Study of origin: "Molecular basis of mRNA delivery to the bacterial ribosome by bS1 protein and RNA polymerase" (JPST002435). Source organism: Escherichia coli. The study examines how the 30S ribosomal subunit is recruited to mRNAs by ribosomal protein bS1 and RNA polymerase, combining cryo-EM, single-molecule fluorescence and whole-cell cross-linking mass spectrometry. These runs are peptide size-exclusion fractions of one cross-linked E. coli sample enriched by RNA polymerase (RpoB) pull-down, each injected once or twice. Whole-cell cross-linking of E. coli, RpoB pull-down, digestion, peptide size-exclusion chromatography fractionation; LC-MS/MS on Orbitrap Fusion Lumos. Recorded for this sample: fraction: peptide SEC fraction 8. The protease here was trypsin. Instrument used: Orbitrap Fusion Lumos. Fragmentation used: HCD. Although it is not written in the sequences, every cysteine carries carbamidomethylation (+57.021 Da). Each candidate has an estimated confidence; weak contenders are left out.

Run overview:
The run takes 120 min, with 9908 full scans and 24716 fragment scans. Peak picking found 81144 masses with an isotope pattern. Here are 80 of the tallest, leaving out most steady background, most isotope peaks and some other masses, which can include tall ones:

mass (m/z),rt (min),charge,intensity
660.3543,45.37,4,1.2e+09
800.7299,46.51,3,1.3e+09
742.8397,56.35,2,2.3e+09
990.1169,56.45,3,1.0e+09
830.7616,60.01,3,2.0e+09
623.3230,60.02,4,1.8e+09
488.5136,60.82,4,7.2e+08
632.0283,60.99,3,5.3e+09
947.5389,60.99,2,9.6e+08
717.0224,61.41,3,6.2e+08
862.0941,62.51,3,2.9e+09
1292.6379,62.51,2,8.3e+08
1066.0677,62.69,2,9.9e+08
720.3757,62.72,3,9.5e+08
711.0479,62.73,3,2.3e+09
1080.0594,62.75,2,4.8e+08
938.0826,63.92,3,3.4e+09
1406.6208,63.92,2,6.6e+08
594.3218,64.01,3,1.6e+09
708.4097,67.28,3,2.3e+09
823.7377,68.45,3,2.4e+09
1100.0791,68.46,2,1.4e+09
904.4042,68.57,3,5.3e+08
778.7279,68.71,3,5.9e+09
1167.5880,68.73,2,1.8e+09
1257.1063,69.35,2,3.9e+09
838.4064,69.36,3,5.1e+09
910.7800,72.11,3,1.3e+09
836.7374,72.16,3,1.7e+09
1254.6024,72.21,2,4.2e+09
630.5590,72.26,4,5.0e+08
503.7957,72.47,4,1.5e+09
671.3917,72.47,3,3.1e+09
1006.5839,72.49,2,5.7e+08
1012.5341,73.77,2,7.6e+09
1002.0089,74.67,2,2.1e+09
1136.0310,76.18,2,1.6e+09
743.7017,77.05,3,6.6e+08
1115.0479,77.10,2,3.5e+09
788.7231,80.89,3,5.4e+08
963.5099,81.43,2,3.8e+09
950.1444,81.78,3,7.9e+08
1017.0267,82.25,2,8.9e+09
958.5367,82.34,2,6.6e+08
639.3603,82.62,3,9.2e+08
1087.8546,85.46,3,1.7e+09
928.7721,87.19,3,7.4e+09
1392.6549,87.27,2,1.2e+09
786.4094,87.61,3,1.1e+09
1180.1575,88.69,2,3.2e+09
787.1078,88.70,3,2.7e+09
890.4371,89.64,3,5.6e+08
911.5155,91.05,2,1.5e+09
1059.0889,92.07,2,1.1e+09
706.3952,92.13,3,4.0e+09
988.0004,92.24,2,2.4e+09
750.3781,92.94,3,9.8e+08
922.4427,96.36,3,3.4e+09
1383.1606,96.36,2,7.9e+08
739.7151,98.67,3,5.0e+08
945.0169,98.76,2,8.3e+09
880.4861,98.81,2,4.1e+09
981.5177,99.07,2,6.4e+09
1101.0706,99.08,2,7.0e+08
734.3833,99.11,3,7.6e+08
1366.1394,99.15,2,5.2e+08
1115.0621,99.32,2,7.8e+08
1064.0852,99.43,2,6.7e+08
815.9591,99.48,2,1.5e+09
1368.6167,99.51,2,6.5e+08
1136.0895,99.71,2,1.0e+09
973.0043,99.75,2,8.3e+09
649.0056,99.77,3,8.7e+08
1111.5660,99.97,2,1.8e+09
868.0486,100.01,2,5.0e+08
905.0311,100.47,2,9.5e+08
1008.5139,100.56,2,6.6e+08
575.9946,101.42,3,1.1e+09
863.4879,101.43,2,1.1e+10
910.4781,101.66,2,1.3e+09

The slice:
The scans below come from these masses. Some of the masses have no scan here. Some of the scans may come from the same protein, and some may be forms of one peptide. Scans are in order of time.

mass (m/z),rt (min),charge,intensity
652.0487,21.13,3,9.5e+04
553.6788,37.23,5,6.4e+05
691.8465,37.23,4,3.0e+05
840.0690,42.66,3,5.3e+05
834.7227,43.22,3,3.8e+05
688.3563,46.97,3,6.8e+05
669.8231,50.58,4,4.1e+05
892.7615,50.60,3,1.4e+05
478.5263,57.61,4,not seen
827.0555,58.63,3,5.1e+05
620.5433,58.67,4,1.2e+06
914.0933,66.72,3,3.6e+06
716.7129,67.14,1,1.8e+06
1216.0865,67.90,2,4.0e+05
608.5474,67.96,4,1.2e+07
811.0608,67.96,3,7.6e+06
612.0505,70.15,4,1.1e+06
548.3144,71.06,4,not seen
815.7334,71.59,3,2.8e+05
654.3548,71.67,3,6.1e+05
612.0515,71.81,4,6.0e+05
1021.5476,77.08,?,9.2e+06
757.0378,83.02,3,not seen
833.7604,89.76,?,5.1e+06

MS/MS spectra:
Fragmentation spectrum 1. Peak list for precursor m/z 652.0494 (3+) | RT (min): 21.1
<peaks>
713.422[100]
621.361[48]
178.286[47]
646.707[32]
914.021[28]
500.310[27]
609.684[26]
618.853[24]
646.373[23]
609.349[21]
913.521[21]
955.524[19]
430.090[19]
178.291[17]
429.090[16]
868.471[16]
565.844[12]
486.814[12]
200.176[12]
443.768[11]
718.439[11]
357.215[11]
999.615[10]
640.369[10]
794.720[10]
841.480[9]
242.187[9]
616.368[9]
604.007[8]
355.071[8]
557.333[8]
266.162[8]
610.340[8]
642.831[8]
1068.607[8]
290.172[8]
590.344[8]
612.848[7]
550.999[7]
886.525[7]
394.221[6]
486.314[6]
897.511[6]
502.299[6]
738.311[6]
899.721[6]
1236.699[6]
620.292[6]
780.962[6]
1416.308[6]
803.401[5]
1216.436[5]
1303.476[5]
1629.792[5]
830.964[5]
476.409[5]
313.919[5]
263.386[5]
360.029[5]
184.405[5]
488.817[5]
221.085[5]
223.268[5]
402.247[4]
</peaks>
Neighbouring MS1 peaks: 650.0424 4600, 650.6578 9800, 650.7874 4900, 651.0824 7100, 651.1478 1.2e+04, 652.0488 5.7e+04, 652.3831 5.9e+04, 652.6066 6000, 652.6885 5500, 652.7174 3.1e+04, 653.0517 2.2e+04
Identified fragments:
290.172 → y2 +E(me)K
616.368 → y6
713.422 → y7 +P
357.215 → y7++
841.480 → y8 +Q
955.524 → y9 +N
1068.607 → y10 +L
1236.699 → y12 +PA
618.853 → y12++
780.962 → y15++ +KPV
913.521 → y17++ +HQ
609.349 → y17+++
266.162 → b2 +KH
394.221 → b3 +Q
718.439 → b6 +KPV
886.525 → b8 +PA
443.768 → b8++
999.615 → b9 +L
500.310 → b9++
557.333 → b10++ +N
621.361 → b11++ +Q
610.340 → y12-NH3++
612.848 → b11-NH3++
646.373 → parent-NH3+++
609.684 → y17+++ isotope
646.707 → parent-NH3+++ isotope
914.021 → y17++ isotope
Sequences that fit: {"KHQKPVPALNQPGGIVE(me)K": "80%", "KHQKPVPALNQPGGIVEK(me)": "5%"}
These differ only in where the modification sits.
From: Large ribosomal subunit protein uL24 (rplX, P60625)

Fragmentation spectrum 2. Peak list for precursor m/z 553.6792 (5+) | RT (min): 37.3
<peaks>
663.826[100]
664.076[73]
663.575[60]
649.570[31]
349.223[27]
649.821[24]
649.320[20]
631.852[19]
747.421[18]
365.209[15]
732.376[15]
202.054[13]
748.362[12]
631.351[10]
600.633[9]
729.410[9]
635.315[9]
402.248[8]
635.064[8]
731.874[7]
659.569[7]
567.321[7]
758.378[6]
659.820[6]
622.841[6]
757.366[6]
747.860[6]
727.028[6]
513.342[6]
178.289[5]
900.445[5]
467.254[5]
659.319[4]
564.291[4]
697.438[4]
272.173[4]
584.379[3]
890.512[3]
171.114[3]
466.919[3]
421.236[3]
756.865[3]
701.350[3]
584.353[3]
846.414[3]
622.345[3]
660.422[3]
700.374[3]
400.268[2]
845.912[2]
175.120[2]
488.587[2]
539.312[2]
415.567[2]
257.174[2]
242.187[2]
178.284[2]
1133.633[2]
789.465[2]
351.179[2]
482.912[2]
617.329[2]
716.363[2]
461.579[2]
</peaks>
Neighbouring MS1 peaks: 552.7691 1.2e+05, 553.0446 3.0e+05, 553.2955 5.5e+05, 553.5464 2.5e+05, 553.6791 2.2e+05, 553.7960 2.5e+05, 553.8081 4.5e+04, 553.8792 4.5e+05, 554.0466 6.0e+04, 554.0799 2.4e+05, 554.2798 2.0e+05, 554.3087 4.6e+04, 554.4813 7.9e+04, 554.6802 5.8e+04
Identified fragments:
175.120 → y1 +R
564.291 → y4 +NFQ
701.350 → y5 +H
351.179 → y5++
900.445 → y14++
600.633 → y14+++
727.028 → y17+++ +HEI
846.414 → y20+++ +PNF
171.114 → b2 +LG
Sequences that fit: {"LGGPNFHEIPINRPTCPYHNFQR": "90%"}
From: Catalase HPII (katE, P21179)

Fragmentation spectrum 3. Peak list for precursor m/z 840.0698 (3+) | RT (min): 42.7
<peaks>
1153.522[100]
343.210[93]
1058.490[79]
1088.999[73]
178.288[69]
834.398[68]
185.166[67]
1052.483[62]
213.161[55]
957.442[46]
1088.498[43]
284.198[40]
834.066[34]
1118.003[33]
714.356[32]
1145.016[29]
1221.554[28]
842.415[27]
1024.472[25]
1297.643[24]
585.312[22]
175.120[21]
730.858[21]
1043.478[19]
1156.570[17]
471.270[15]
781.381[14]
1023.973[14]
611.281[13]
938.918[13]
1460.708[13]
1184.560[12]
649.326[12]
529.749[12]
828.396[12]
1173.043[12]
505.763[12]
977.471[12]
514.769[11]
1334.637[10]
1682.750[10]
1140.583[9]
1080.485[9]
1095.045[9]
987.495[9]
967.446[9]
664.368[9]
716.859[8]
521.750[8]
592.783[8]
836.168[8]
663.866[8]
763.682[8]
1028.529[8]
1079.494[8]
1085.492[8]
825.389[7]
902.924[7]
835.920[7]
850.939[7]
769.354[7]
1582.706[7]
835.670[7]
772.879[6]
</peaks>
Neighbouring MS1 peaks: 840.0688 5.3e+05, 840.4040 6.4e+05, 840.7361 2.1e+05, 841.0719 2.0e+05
Identified fragments: none made
Sequences that fit: unknown

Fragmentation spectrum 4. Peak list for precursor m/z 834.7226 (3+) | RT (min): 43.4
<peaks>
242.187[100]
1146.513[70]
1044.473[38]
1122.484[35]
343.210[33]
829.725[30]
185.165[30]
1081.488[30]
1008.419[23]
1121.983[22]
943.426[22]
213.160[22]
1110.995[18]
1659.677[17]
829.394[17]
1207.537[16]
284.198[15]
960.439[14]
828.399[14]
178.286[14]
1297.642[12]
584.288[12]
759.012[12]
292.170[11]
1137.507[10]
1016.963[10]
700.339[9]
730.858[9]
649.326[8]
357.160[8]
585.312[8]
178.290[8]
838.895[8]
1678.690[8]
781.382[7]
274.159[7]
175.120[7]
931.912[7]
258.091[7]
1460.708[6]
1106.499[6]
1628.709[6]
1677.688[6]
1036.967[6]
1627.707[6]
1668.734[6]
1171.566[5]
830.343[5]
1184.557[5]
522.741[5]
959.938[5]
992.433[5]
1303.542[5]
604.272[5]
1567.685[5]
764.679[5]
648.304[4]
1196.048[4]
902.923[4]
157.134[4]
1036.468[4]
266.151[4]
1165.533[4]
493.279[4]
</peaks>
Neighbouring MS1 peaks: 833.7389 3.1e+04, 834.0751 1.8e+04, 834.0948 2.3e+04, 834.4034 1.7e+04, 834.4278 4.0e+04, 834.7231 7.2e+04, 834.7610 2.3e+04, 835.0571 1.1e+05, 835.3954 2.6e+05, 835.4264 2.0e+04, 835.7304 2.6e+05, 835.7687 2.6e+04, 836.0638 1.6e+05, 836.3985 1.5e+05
Identified fragments: none made
Sequences that fit: none found

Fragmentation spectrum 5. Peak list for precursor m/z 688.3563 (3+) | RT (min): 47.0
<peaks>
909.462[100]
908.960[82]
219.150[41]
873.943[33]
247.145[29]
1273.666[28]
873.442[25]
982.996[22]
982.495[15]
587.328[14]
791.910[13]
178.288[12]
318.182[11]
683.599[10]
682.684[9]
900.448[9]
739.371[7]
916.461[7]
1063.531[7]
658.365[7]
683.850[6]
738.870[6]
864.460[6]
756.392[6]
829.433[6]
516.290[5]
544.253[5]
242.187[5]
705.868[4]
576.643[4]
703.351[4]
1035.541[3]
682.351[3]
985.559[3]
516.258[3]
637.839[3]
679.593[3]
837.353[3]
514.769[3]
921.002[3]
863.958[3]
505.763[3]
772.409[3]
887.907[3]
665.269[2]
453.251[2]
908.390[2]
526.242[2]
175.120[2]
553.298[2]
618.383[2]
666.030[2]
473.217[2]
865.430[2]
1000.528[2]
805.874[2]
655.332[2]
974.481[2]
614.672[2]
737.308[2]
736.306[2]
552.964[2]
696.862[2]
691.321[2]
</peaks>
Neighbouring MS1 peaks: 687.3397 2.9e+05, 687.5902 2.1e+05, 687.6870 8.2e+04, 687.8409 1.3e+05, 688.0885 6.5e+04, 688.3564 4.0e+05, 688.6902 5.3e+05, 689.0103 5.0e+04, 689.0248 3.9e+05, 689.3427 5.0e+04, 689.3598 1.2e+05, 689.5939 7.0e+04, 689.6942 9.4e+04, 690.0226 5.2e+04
Identified fragments:
175.120 → y1 +R
516.290 → y4 +NNL
587.328 → y5 +A
658.365 → y6 +A
772.409 → y7 +N
829.433 → y8 +G
916.461 → y9 +S
1063.531 → y10 +F
1273.666 → y12 +PI
705.868 → y13++ +H
756.392 → y14++ +T
791.910 → y15++ +A
873.442 → y16++ +Y
908.960 → y17++ +A
982.495 → y18++ +F
655.332 → y18+++
247.145 → b2 +VF
318.182 → b3 +A
1000.528 → b9
703.351 → b13++
738.870 → b14++ +A
696.862 → y13-H2O++
900.448 → y17-NH3++
219.150 → a2
682.351 → parent-H2O+++
682.684 → parent-NH3+++
473.217 → int YATH
739.371 → b14++ isotope
873.943 → y16++ isotope
909.462 → y17++ isotope
982.996 → y18++ isotope
Sequences that fit: {"VFAYATHPIFSGNAANNLR": "99%"}
From: Ribose-phosphate pyrophosphokinase (prs, P0A719)

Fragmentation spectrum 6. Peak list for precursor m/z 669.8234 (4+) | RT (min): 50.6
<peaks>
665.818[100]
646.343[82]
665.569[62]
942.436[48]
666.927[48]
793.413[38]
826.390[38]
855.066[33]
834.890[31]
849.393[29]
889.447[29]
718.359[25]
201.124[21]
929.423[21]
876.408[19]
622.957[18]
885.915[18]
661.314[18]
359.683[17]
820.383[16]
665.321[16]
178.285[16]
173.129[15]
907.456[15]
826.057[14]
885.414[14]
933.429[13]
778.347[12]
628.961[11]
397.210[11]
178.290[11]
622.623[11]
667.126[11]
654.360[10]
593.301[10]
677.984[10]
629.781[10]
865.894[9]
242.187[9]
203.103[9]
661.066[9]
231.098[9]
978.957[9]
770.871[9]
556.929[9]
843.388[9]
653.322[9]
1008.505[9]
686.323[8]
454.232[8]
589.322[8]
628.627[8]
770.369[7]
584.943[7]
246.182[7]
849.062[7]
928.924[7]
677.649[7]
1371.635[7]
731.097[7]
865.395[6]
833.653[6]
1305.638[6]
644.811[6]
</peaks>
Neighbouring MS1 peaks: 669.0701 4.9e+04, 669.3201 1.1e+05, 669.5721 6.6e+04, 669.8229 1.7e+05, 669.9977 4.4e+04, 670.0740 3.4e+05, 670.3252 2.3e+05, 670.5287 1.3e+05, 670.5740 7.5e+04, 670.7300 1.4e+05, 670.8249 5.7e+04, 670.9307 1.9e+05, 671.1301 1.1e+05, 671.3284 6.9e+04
Identified fragments:
246.182 → y2 +VK
173.129 → y3++ +V
589.322 → y5 +DE
646.343 → y6 +G
793.413 → y7 +F
397.210 → y7++
907.456 → y8 +N
454.232 → y8++
1008.505 → y9 +T
1305.638 → y12 +PAE
653.322 → y12++
826.057 → y21+++
855.066 → y22+++ +S
201.124 → b2 +IS
1371.635 → b11
686.323 → b11++
770.369 → b13++ +PA
834.890 → b14++ +E
556.929 → b14+++
885.414 → b15++ +T
942.436 → b16++ +N
628.627 → b16+++
677.649 → b17+++ +F
889.447 → y8-H2O
644.811 → y12-NH3++
876.408 → b15-H2O++
933.429 → b16-H2O++
665.321 → parent-H2O++++
665.569 → parent-NH3++++
203.103 → int ET-CO
231.098 → int ET
628.961 → b16+++ isotope
665.818 → parent-NH3++++ isotope
677.984 → b17+++ isotope
770.871 → b13++ isotope
826.390 → y21+++ isotope
885.915 → b15++ isotope
Sequences that fit: {"ISFQIHTYEHDPAETNFGDEVVK": "99%"}
From: Cys-tRNA(Pro)/Cys-tRNA(Cys) deacylase YbaK (ybaK, P0AAR3)

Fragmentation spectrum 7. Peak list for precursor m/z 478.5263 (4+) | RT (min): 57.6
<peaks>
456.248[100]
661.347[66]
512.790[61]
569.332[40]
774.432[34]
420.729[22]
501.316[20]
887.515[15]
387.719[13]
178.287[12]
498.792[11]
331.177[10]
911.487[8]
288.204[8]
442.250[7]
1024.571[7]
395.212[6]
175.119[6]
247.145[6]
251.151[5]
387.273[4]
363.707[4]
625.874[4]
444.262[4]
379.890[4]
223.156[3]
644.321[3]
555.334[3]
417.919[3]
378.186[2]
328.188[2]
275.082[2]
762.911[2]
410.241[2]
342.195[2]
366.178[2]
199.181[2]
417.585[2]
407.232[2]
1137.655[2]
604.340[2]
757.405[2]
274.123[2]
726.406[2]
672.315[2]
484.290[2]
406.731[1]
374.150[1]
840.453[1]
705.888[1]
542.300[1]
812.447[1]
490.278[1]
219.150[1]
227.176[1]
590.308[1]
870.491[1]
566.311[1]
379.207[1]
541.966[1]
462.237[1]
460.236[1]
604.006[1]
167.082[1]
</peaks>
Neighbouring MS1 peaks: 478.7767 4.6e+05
Identified fragments:
175.119 → y1 +R
288.204 → y2 +I
387.273 → y3 +V
501.316 → y4 +N
661.347 → y5 +C
331.177 → y5++
774.432 → y6 +I
387.719 → y6++
887.515 → y7 +L
444.262 → y7++
251.151 → b2 +HI
328.188 → b6++
726.406 → b7 +A
363.707 → b7++
840.453 → b8 +N
420.729 → b8++
911.487 → b9 +A
456.248 → b9++
1024.571 → b10 +L
512.790 → b10++
342.195 → b10+++
1137.655 → b11 +L
569.332 → b11++
379.890 → b11+++
625.874 → b12++ +I
417.585 → b12+++
705.888 → b13++ +C
762.911 → b14++ +N
812.447 → b15++ +V
541.966 → b15+++
484.290 → y4-NH3
644.321 → y5-NH3
757.405 → y6-NH3
379.207 → y6-NH3++
870.491 → y7-NH3
223.156 → a2
199.181 → int LL-CO
227.176 → int LL
274.123 → int IC
275.082 → int CN
374.150 → int CNV
590.308 → int PHGLAN
542.300 → b15+++ isotope
Sequences that fit: {"HIPHGLANALLICNVIR": "99%"}
From: Bifunctional aldehyde-alcohol dehydrogenase AdhE (adhE, P0A9Q8)

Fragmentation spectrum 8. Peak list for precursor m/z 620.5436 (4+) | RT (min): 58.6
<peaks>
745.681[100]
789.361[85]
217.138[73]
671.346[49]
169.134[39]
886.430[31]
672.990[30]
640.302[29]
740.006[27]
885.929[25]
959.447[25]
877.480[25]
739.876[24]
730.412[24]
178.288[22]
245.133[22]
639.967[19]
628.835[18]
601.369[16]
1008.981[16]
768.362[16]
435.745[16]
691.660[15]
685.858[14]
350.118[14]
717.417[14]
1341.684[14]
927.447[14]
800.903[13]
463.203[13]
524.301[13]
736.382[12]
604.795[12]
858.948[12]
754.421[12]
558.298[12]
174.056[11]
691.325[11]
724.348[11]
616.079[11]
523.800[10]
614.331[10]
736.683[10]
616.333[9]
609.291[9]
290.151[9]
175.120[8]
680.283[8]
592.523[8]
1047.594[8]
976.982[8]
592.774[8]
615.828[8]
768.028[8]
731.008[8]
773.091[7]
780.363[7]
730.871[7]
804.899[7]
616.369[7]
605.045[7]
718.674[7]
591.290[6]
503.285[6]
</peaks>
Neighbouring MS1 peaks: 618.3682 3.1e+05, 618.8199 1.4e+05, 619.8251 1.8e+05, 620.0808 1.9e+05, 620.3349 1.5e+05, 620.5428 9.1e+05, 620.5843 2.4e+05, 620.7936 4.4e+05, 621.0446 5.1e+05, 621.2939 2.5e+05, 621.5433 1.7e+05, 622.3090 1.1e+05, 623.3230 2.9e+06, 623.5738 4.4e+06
Identified fragments:
175.120 → y1 +R
601.369 → y5
730.412 → y6 +E
877.480 → y7 +F
558.298 → y9++ +TH
1341.684 → y11 +PE
671.346 → y11++
739.876 → y12++ +H
885.929 → y14++ +YE
959.447 → y15++ +M(ox)
639.967 → y15+++
1008.981 → y16++ +V
672.990 → y16+++
745.681 → y17+++ +W(diox)
789.361 → y18+++ +M
245.133 → b2 +IM
463.203 → b3 +W(diox)
730.871 → y12-H2O++
927.447 → y15-CH4SO++
976.982 → y16-CH4SO++
217.138 → a2
350.118 → int MW(diox)
640.302 → y15+++ isotope
886.430 → y14++ isotope
Sequences that fit: {"IMW(diox)VM(ox)YEHPETHFEELALR": "90%"}
From: Bifunctional aldehyde-alcohol dehydrogenase AdhE (adhE, P0A9Q8)

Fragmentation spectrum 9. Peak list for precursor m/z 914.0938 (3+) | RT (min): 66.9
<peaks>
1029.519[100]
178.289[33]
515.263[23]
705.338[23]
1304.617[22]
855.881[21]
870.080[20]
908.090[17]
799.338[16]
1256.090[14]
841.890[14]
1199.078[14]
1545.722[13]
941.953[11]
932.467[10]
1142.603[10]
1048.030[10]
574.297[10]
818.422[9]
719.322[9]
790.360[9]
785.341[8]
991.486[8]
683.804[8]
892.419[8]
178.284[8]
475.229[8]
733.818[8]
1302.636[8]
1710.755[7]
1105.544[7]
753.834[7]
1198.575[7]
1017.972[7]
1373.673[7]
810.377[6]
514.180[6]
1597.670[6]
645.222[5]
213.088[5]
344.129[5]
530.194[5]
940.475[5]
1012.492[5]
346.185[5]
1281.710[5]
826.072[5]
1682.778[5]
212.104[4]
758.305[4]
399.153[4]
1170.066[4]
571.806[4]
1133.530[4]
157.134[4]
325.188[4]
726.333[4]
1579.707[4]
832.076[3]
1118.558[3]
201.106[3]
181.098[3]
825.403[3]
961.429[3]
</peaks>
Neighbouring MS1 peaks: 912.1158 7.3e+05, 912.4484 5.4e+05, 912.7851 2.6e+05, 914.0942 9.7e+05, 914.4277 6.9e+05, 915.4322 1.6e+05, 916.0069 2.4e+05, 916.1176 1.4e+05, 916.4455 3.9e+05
Identified fragments: none made
Sequences that fit: none found

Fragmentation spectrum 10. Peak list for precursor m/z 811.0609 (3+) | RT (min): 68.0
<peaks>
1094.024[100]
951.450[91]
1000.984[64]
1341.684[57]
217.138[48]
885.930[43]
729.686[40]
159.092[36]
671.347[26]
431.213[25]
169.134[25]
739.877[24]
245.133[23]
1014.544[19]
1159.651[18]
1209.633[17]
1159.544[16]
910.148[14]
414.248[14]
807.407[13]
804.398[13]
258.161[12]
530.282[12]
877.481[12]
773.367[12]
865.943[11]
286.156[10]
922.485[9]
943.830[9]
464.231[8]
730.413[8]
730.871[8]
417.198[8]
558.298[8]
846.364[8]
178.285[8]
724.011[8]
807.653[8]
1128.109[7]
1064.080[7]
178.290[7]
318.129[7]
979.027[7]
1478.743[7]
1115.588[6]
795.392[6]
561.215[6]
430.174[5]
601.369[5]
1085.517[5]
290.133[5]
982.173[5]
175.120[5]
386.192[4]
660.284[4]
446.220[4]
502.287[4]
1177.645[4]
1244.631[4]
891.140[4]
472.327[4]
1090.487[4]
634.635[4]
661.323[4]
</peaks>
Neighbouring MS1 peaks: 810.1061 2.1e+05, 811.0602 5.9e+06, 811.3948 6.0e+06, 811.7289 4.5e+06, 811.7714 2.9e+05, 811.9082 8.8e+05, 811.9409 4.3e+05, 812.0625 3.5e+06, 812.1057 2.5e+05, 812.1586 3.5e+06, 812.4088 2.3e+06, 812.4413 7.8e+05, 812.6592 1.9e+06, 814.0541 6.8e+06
Against scan 8, this peptide measures about 47.98 Da lighter. Recurring here: scan 8's y5, y6, y7, y9++, y11, y11++, y12++ and y14++. Shifted by that mass, divided by the ion's charge: that scan's y17+++ to 729.686, y18+++ to 773.367.
Identified fragments:
175.120 → y1 +R
472.327 → y4 +LAL
601.369 → y5 +E
730.413 → y6 +E
877.481 → y7 +F
1014.544 → y8 +H
1115.588 → y9 +T
558.298 → y9++
1244.631 → y10 +E
1341.684 → y11 +P
671.347 → y11++
1478.743 → y12 +H
739.877 → y12++
804.398 → y13++ +E
885.930 → y14++ +Y
951.450 → y15++ +M
1000.984 → y16++ +V
1094.024 → y17++ +W
729.686 → y17+++
1159.544 → y18++ +M
773.367 → y18+++
245.133 → b2 +IM
431.213 → b3 +W
530.282 → b4 +V
661.323 → b5 +M
1090.487 → b8 +YEH
730.871 → y12-H2O++
795.392 → y13-H2O++
1085.517 → y17-NH3++
217.138 → a2
502.287 → a4
258.161 → int WV-CO
286.156 → int WV
290.133 → int MW-CO
318.129 → int MW
417.198 → int MWV
430.174 → int YEH
561.215 → int MYEH
159.092 → imm. W
Sequences that fit: {"IMWVMYEHPETHFEELALR": "99%"}
From: Bifunctional aldehyde-alcohol dehydrogenase AdhE (adhE, P0A9Q8)

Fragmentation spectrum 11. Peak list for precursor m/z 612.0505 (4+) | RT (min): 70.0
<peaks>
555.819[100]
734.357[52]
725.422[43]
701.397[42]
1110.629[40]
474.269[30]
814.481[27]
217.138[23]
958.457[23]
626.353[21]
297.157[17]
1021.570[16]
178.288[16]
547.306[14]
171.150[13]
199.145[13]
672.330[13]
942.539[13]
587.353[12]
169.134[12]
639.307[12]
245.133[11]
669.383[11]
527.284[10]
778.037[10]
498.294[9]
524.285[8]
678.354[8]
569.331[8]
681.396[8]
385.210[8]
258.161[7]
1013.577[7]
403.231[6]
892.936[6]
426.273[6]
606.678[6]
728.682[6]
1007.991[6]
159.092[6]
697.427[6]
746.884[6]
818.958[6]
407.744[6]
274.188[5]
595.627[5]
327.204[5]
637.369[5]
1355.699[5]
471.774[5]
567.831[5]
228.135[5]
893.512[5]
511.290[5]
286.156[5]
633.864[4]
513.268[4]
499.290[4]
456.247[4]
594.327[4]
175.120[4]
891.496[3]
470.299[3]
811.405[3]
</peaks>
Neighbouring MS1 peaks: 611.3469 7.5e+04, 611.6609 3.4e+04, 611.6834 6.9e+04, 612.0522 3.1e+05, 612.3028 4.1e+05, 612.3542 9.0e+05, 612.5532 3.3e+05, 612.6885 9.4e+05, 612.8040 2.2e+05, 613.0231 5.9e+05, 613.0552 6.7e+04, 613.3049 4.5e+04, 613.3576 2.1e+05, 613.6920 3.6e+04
Identified fragments:
175.120 → y1 +R
891.496 → y7
1355.699 → y11
678.354 → y11++
746.884 → y12++ +H
811.405 → y13++ +E
892.936 → y14++ +Y
595.627 → y14+++
958.457 → y15++ +M
639.307 → y15+++
1007.991 → y16++ +V
672.330 → y16+++
734.357 → y17+++ +W
778.037 → y18+++ +M
245.133 → b2 +IM
217.138 → a2
159.092 → imm. W
Sequences that fit: {"IMWVMYEHPETHFEE(me)LALR": "40%", "IMWVMYEHPETHFE(me)ELALR": "40%"}
These differ only in where the modification sits.
From: Bifunctional aldehyde-alcohol dehydrogenase AdhE (adhE, P0A9Q8)

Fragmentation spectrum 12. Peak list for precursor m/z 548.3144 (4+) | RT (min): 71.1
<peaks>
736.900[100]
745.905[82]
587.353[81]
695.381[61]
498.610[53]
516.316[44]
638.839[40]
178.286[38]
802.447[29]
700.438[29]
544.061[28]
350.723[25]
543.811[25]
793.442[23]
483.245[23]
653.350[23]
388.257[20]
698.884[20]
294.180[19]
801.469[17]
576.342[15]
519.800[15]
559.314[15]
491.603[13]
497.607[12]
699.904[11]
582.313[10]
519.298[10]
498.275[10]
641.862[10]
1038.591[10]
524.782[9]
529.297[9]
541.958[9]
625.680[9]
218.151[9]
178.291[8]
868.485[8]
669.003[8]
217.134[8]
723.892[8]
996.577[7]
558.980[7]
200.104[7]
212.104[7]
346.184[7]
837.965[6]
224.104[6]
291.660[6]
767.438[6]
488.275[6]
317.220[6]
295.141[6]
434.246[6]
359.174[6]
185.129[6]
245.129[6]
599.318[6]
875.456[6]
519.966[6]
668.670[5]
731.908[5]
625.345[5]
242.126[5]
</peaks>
Identified fragments:
218.151 → y2 +AK
317.220 → y3 +V
388.257 → y4 +A
516.316 → y5 +Q
587.353 → y6 +A
294.180 → y6++
700.438 → y7 +L
350.723 → y7++
599.318 → b5
524.782 → b9++
638.839 → b11++ +ID
695.381 → b12++ +L
745.905 → b13++ +T
497.607 → b13+++
802.447 → b14++ +L
837.965 → b15++ +A
558.980 → b15+++
625.345 → b17+++ +QA
736.900 → b13-H2O++
793.442 → b14-H2O++
543.811 → parent-H2O++++
544.061 → parent-NH3++++
185.129 → int LA
200.104 → int AQ
559.314 → b15+++ isotope
625.680 → b17+++ isotope
Sequences that fit: {"ERVVDQLAHIDLTLAQAVAK": "99%"}
From: Catalase HPII (katE, P21179)

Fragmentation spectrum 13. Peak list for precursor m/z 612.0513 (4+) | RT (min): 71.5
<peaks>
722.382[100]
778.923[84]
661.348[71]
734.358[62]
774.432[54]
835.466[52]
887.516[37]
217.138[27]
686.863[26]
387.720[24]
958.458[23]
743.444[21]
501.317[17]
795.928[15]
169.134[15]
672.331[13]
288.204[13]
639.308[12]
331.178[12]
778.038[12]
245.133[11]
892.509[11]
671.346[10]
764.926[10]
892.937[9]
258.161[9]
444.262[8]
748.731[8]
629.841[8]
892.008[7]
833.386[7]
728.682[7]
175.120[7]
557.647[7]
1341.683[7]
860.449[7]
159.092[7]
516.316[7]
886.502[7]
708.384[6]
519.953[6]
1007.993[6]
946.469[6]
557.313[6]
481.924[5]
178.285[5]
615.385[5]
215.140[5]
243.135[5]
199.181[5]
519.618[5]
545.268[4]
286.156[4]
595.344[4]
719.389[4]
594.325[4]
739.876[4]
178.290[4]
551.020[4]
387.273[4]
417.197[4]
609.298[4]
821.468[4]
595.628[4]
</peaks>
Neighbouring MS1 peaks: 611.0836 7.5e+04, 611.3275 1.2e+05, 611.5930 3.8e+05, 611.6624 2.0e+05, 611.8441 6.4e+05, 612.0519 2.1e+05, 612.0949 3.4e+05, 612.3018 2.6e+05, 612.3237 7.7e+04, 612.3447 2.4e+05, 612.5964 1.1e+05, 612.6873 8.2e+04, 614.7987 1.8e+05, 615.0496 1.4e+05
Relative to scan 10, this peptide measures about 14.02 Da heavier. Shared peaks include that scan's b2, y1, y11, y11++ and y12++. Shifted by that mass, divided by the ion's charge: scan 10's y14++ to 892.937, y15++ to 958.458, y16++ to 1007.993, y17+++ to 734.358, y18+++ to 778.038.
Identified fragments:
175.120 → y1 +R
288.204 → y2 +L
1341.683 → y11
671.346 → y11++
739.876 → y12++ +H
892.937 → y14++ +YE(me)
595.628 → y14+++
958.458 → y15++ +M
639.308 → y15+++
1007.993 → y16++ +V
672.331 → y16+++
734.358 → y17+++ +W
551.020 → y17++++
778.038 → y18+++ +M
245.133 → b2 +IM
860.449 → y7-NH3
217.138 → a2
417.197 → int MWV
159.092 → imm. W
Sequences that fit: {"IMWVMYE(me)HPETHFEELALR": "85%"}
From: Bifunctional aldehyde-alcohol dehydrogenase AdhE (adhE, P0A9Q8)

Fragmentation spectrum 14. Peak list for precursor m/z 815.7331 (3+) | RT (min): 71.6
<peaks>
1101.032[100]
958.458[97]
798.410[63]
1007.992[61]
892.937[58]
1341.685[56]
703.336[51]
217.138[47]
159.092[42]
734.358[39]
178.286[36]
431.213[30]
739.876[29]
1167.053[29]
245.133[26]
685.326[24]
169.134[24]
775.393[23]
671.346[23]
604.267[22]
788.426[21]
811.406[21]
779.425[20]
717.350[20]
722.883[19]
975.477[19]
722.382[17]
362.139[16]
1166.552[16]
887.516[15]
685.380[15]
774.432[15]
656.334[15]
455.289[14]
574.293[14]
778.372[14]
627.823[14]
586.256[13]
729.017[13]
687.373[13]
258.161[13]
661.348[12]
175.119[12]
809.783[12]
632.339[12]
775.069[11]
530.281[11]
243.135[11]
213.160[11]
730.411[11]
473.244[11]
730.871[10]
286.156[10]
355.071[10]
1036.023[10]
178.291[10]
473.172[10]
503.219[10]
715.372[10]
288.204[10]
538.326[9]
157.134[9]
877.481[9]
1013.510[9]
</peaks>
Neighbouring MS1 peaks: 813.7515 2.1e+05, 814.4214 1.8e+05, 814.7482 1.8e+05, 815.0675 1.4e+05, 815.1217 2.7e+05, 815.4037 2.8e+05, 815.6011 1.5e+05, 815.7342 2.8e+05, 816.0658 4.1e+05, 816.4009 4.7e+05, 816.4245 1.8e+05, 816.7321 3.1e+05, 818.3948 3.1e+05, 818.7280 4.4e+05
Same neutral mass as scan 13, at another charge and at about the same time. Shared peaks include that scan's y2, y11, y11++, y12++, y14++, y15++, y16++ and y17+++.
Identified fragments:
175.119 → y1 +R
288.204 → y2 +L
730.411 → y6
877.481 → y7 +F
1341.685 → y11
671.346 → y11++
739.876 → y12++ +H
811.406 → y13++ +E(me)
892.937 → y14++ +Y
958.458 → y15++ +M
1007.992 → y16++ +V
1101.032 → y17++ +W
734.358 → y17+++
1166.552 → y18++ +M
245.133 → b2 +IM
431.213 → b3 +W
530.281 → b4 +V
730.871 → y12-H2O++
217.138 → a2
243.135 → int EL
258.161 → int WV-CO
286.156 → int WV
159.092 → imm. W
1167.053 → y18++ isotope
Sequences that fit: {"IMWVMYE(me)HPETHFEELALR": "90%"}
From: Bifunctional aldehyde-alcohol dehydrogenase AdhE (adhE, P0A9Q8)

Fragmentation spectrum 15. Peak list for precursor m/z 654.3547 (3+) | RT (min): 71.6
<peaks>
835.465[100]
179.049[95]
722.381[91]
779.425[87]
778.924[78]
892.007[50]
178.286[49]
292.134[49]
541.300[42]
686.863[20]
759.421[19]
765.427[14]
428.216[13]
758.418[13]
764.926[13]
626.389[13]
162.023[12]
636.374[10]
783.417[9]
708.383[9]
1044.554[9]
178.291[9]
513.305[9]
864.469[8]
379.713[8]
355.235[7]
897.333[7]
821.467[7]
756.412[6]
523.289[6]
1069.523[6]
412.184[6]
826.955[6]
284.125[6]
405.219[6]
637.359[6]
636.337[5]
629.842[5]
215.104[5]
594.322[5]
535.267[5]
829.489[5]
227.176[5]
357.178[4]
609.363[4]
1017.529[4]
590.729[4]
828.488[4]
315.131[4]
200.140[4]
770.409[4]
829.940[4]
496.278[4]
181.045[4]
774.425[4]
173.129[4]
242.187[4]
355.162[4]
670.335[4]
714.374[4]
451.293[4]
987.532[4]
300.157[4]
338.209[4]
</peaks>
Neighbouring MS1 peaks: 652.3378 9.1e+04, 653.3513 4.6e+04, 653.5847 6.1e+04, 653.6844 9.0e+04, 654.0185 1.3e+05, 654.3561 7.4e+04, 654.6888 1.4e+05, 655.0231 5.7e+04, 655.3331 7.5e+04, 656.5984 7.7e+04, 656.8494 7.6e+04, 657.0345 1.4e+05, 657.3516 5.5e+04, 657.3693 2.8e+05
Identified fragments:
179.049 → y1 +C
292.134 → y2 +I
405.219 → y3 +L
774.425 → y7
541.300 → y10++ +HGL
670.335 → b6
783.417 → b7 +I
1017.529 → b9 +PH
594.322 → b11++ +GL
629.842 → b12++ +A
686.863 → b13++ +N
722.381 → b14++ +A
778.924 → b15++ +L
835.465 → b16++ +L
892.007 → b17++ +I
770.409 → b15-NH3++
826.955 → b16-NH3++
227.176 → int LL
779.425 → b15++ isotope
Sequences that fit: {"LGSQFHIPHGLANALLIC": "99%"}
From: Bifunctional aldehyde-alcohol dehydrogenase AdhE (adhE, P0A9Q8)

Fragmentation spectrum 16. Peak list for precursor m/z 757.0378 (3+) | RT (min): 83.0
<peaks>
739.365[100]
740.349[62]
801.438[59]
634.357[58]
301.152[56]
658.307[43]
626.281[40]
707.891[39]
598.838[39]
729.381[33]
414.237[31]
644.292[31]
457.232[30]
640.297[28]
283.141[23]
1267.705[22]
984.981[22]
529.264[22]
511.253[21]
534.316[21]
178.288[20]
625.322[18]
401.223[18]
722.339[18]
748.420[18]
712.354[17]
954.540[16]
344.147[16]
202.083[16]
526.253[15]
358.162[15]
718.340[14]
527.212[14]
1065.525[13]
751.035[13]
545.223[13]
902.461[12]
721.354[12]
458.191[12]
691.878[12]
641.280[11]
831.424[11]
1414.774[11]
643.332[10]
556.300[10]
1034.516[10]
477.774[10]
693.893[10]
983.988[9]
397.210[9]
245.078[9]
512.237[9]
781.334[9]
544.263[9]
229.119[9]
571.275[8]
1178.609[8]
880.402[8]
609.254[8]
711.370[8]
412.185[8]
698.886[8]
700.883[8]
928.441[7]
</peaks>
Identified fragments:
801.438 → y7
401.223 → y7++
928.441 → y16++
984.981 → y17++ +I
1034.516 → y18++ +V
202.083 → b2 +NS
301.152 → b3 +V
414.237 → b4 +I
529.264 → b5 +D
781.334 → b7 +E(al)V
880.402 → b8 +V
283.141 → b3-H2O
397.210 → b4-NH3
511.253 → b5-H2O
512.237 → b5-NH3
751.035 → parent-H2O+++
358.162 → int DEI
Sequences that fit: {"NSVIDEVVVCDTIPLSDEIK with an aluminium ion in place of three protons (+23.958 Da); the site is not settled": "40%"}
From: Ribose-phosphate pyrophosphokinase (prs, P0A719), if the peptide is right

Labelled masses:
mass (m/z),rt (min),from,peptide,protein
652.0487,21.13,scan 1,KHQKPVPALNQPGGIVE(me)K (site uncertain),rplX
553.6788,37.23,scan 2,LGGPNFHEIPINRPTCPYHNFQR,katE
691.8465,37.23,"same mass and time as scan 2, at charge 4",LGGPNFHEIPINRPTCPYHNFQR,katE
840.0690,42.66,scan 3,no label,-
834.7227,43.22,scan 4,no label,-
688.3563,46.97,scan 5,VFAYATHPIFSGNAANNLR,prs
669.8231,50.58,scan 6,ISFQIHTYEHDPAETNFGDEVVK,ybaK
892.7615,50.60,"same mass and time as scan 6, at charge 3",ISFQIHTYEHDPAETNFGDEVVK,ybaK
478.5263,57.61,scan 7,HIPHGLANALLICNVIR,adhE
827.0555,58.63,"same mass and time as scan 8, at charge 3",IMW(diox)VM(ox)YEHPETHFEELALR,adhE
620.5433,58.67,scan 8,IMW(diox)VM(ox)YEHPETHFEELALR,adhE
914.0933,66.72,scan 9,no label,-
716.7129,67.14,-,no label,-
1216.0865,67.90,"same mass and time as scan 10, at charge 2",IMWVMYEHPETHFEELALR,adhE
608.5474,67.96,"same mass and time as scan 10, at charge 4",IMWVMYEHPETHFEELALR,adhE
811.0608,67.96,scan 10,IMWVMYEHPETHFEELALR,adhE
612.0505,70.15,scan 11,IMWVMYEHPETHFEE(me)LALR (site uncertain),adhE
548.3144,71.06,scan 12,ERVVDQLAHIDLTLAQAVAK,katE
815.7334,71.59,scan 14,IMWVMYE(me)HPETHFEELALR,adhE
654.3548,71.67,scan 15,LGSQFHIPHGLANALLIC,adhE
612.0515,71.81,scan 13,IMWVMYE(me)HPETHFEELALR,adhE
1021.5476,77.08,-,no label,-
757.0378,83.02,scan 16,NSVIDEVVVCDTIPLSDEIK with an aluminium ion in place of three protons (+23.958 Da); the site is not settled (only a guess),"prs, if the peptide is right"
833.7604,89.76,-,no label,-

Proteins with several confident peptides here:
- Scans 2 and 12: 2 peptides of Catalase HPII (katE, P21179). These scans cover residues 423-445 and 541-560 of its 753 residues.
- Scans 7, 8, 10, 11, 13, 14 and 15: 3 peptides of Bifunctional aldehyde-alcohol dehydrogenase AdhE (adhE, P0A9Q8). These scans cover residues 554-572 and 729-750 of its 891 residues.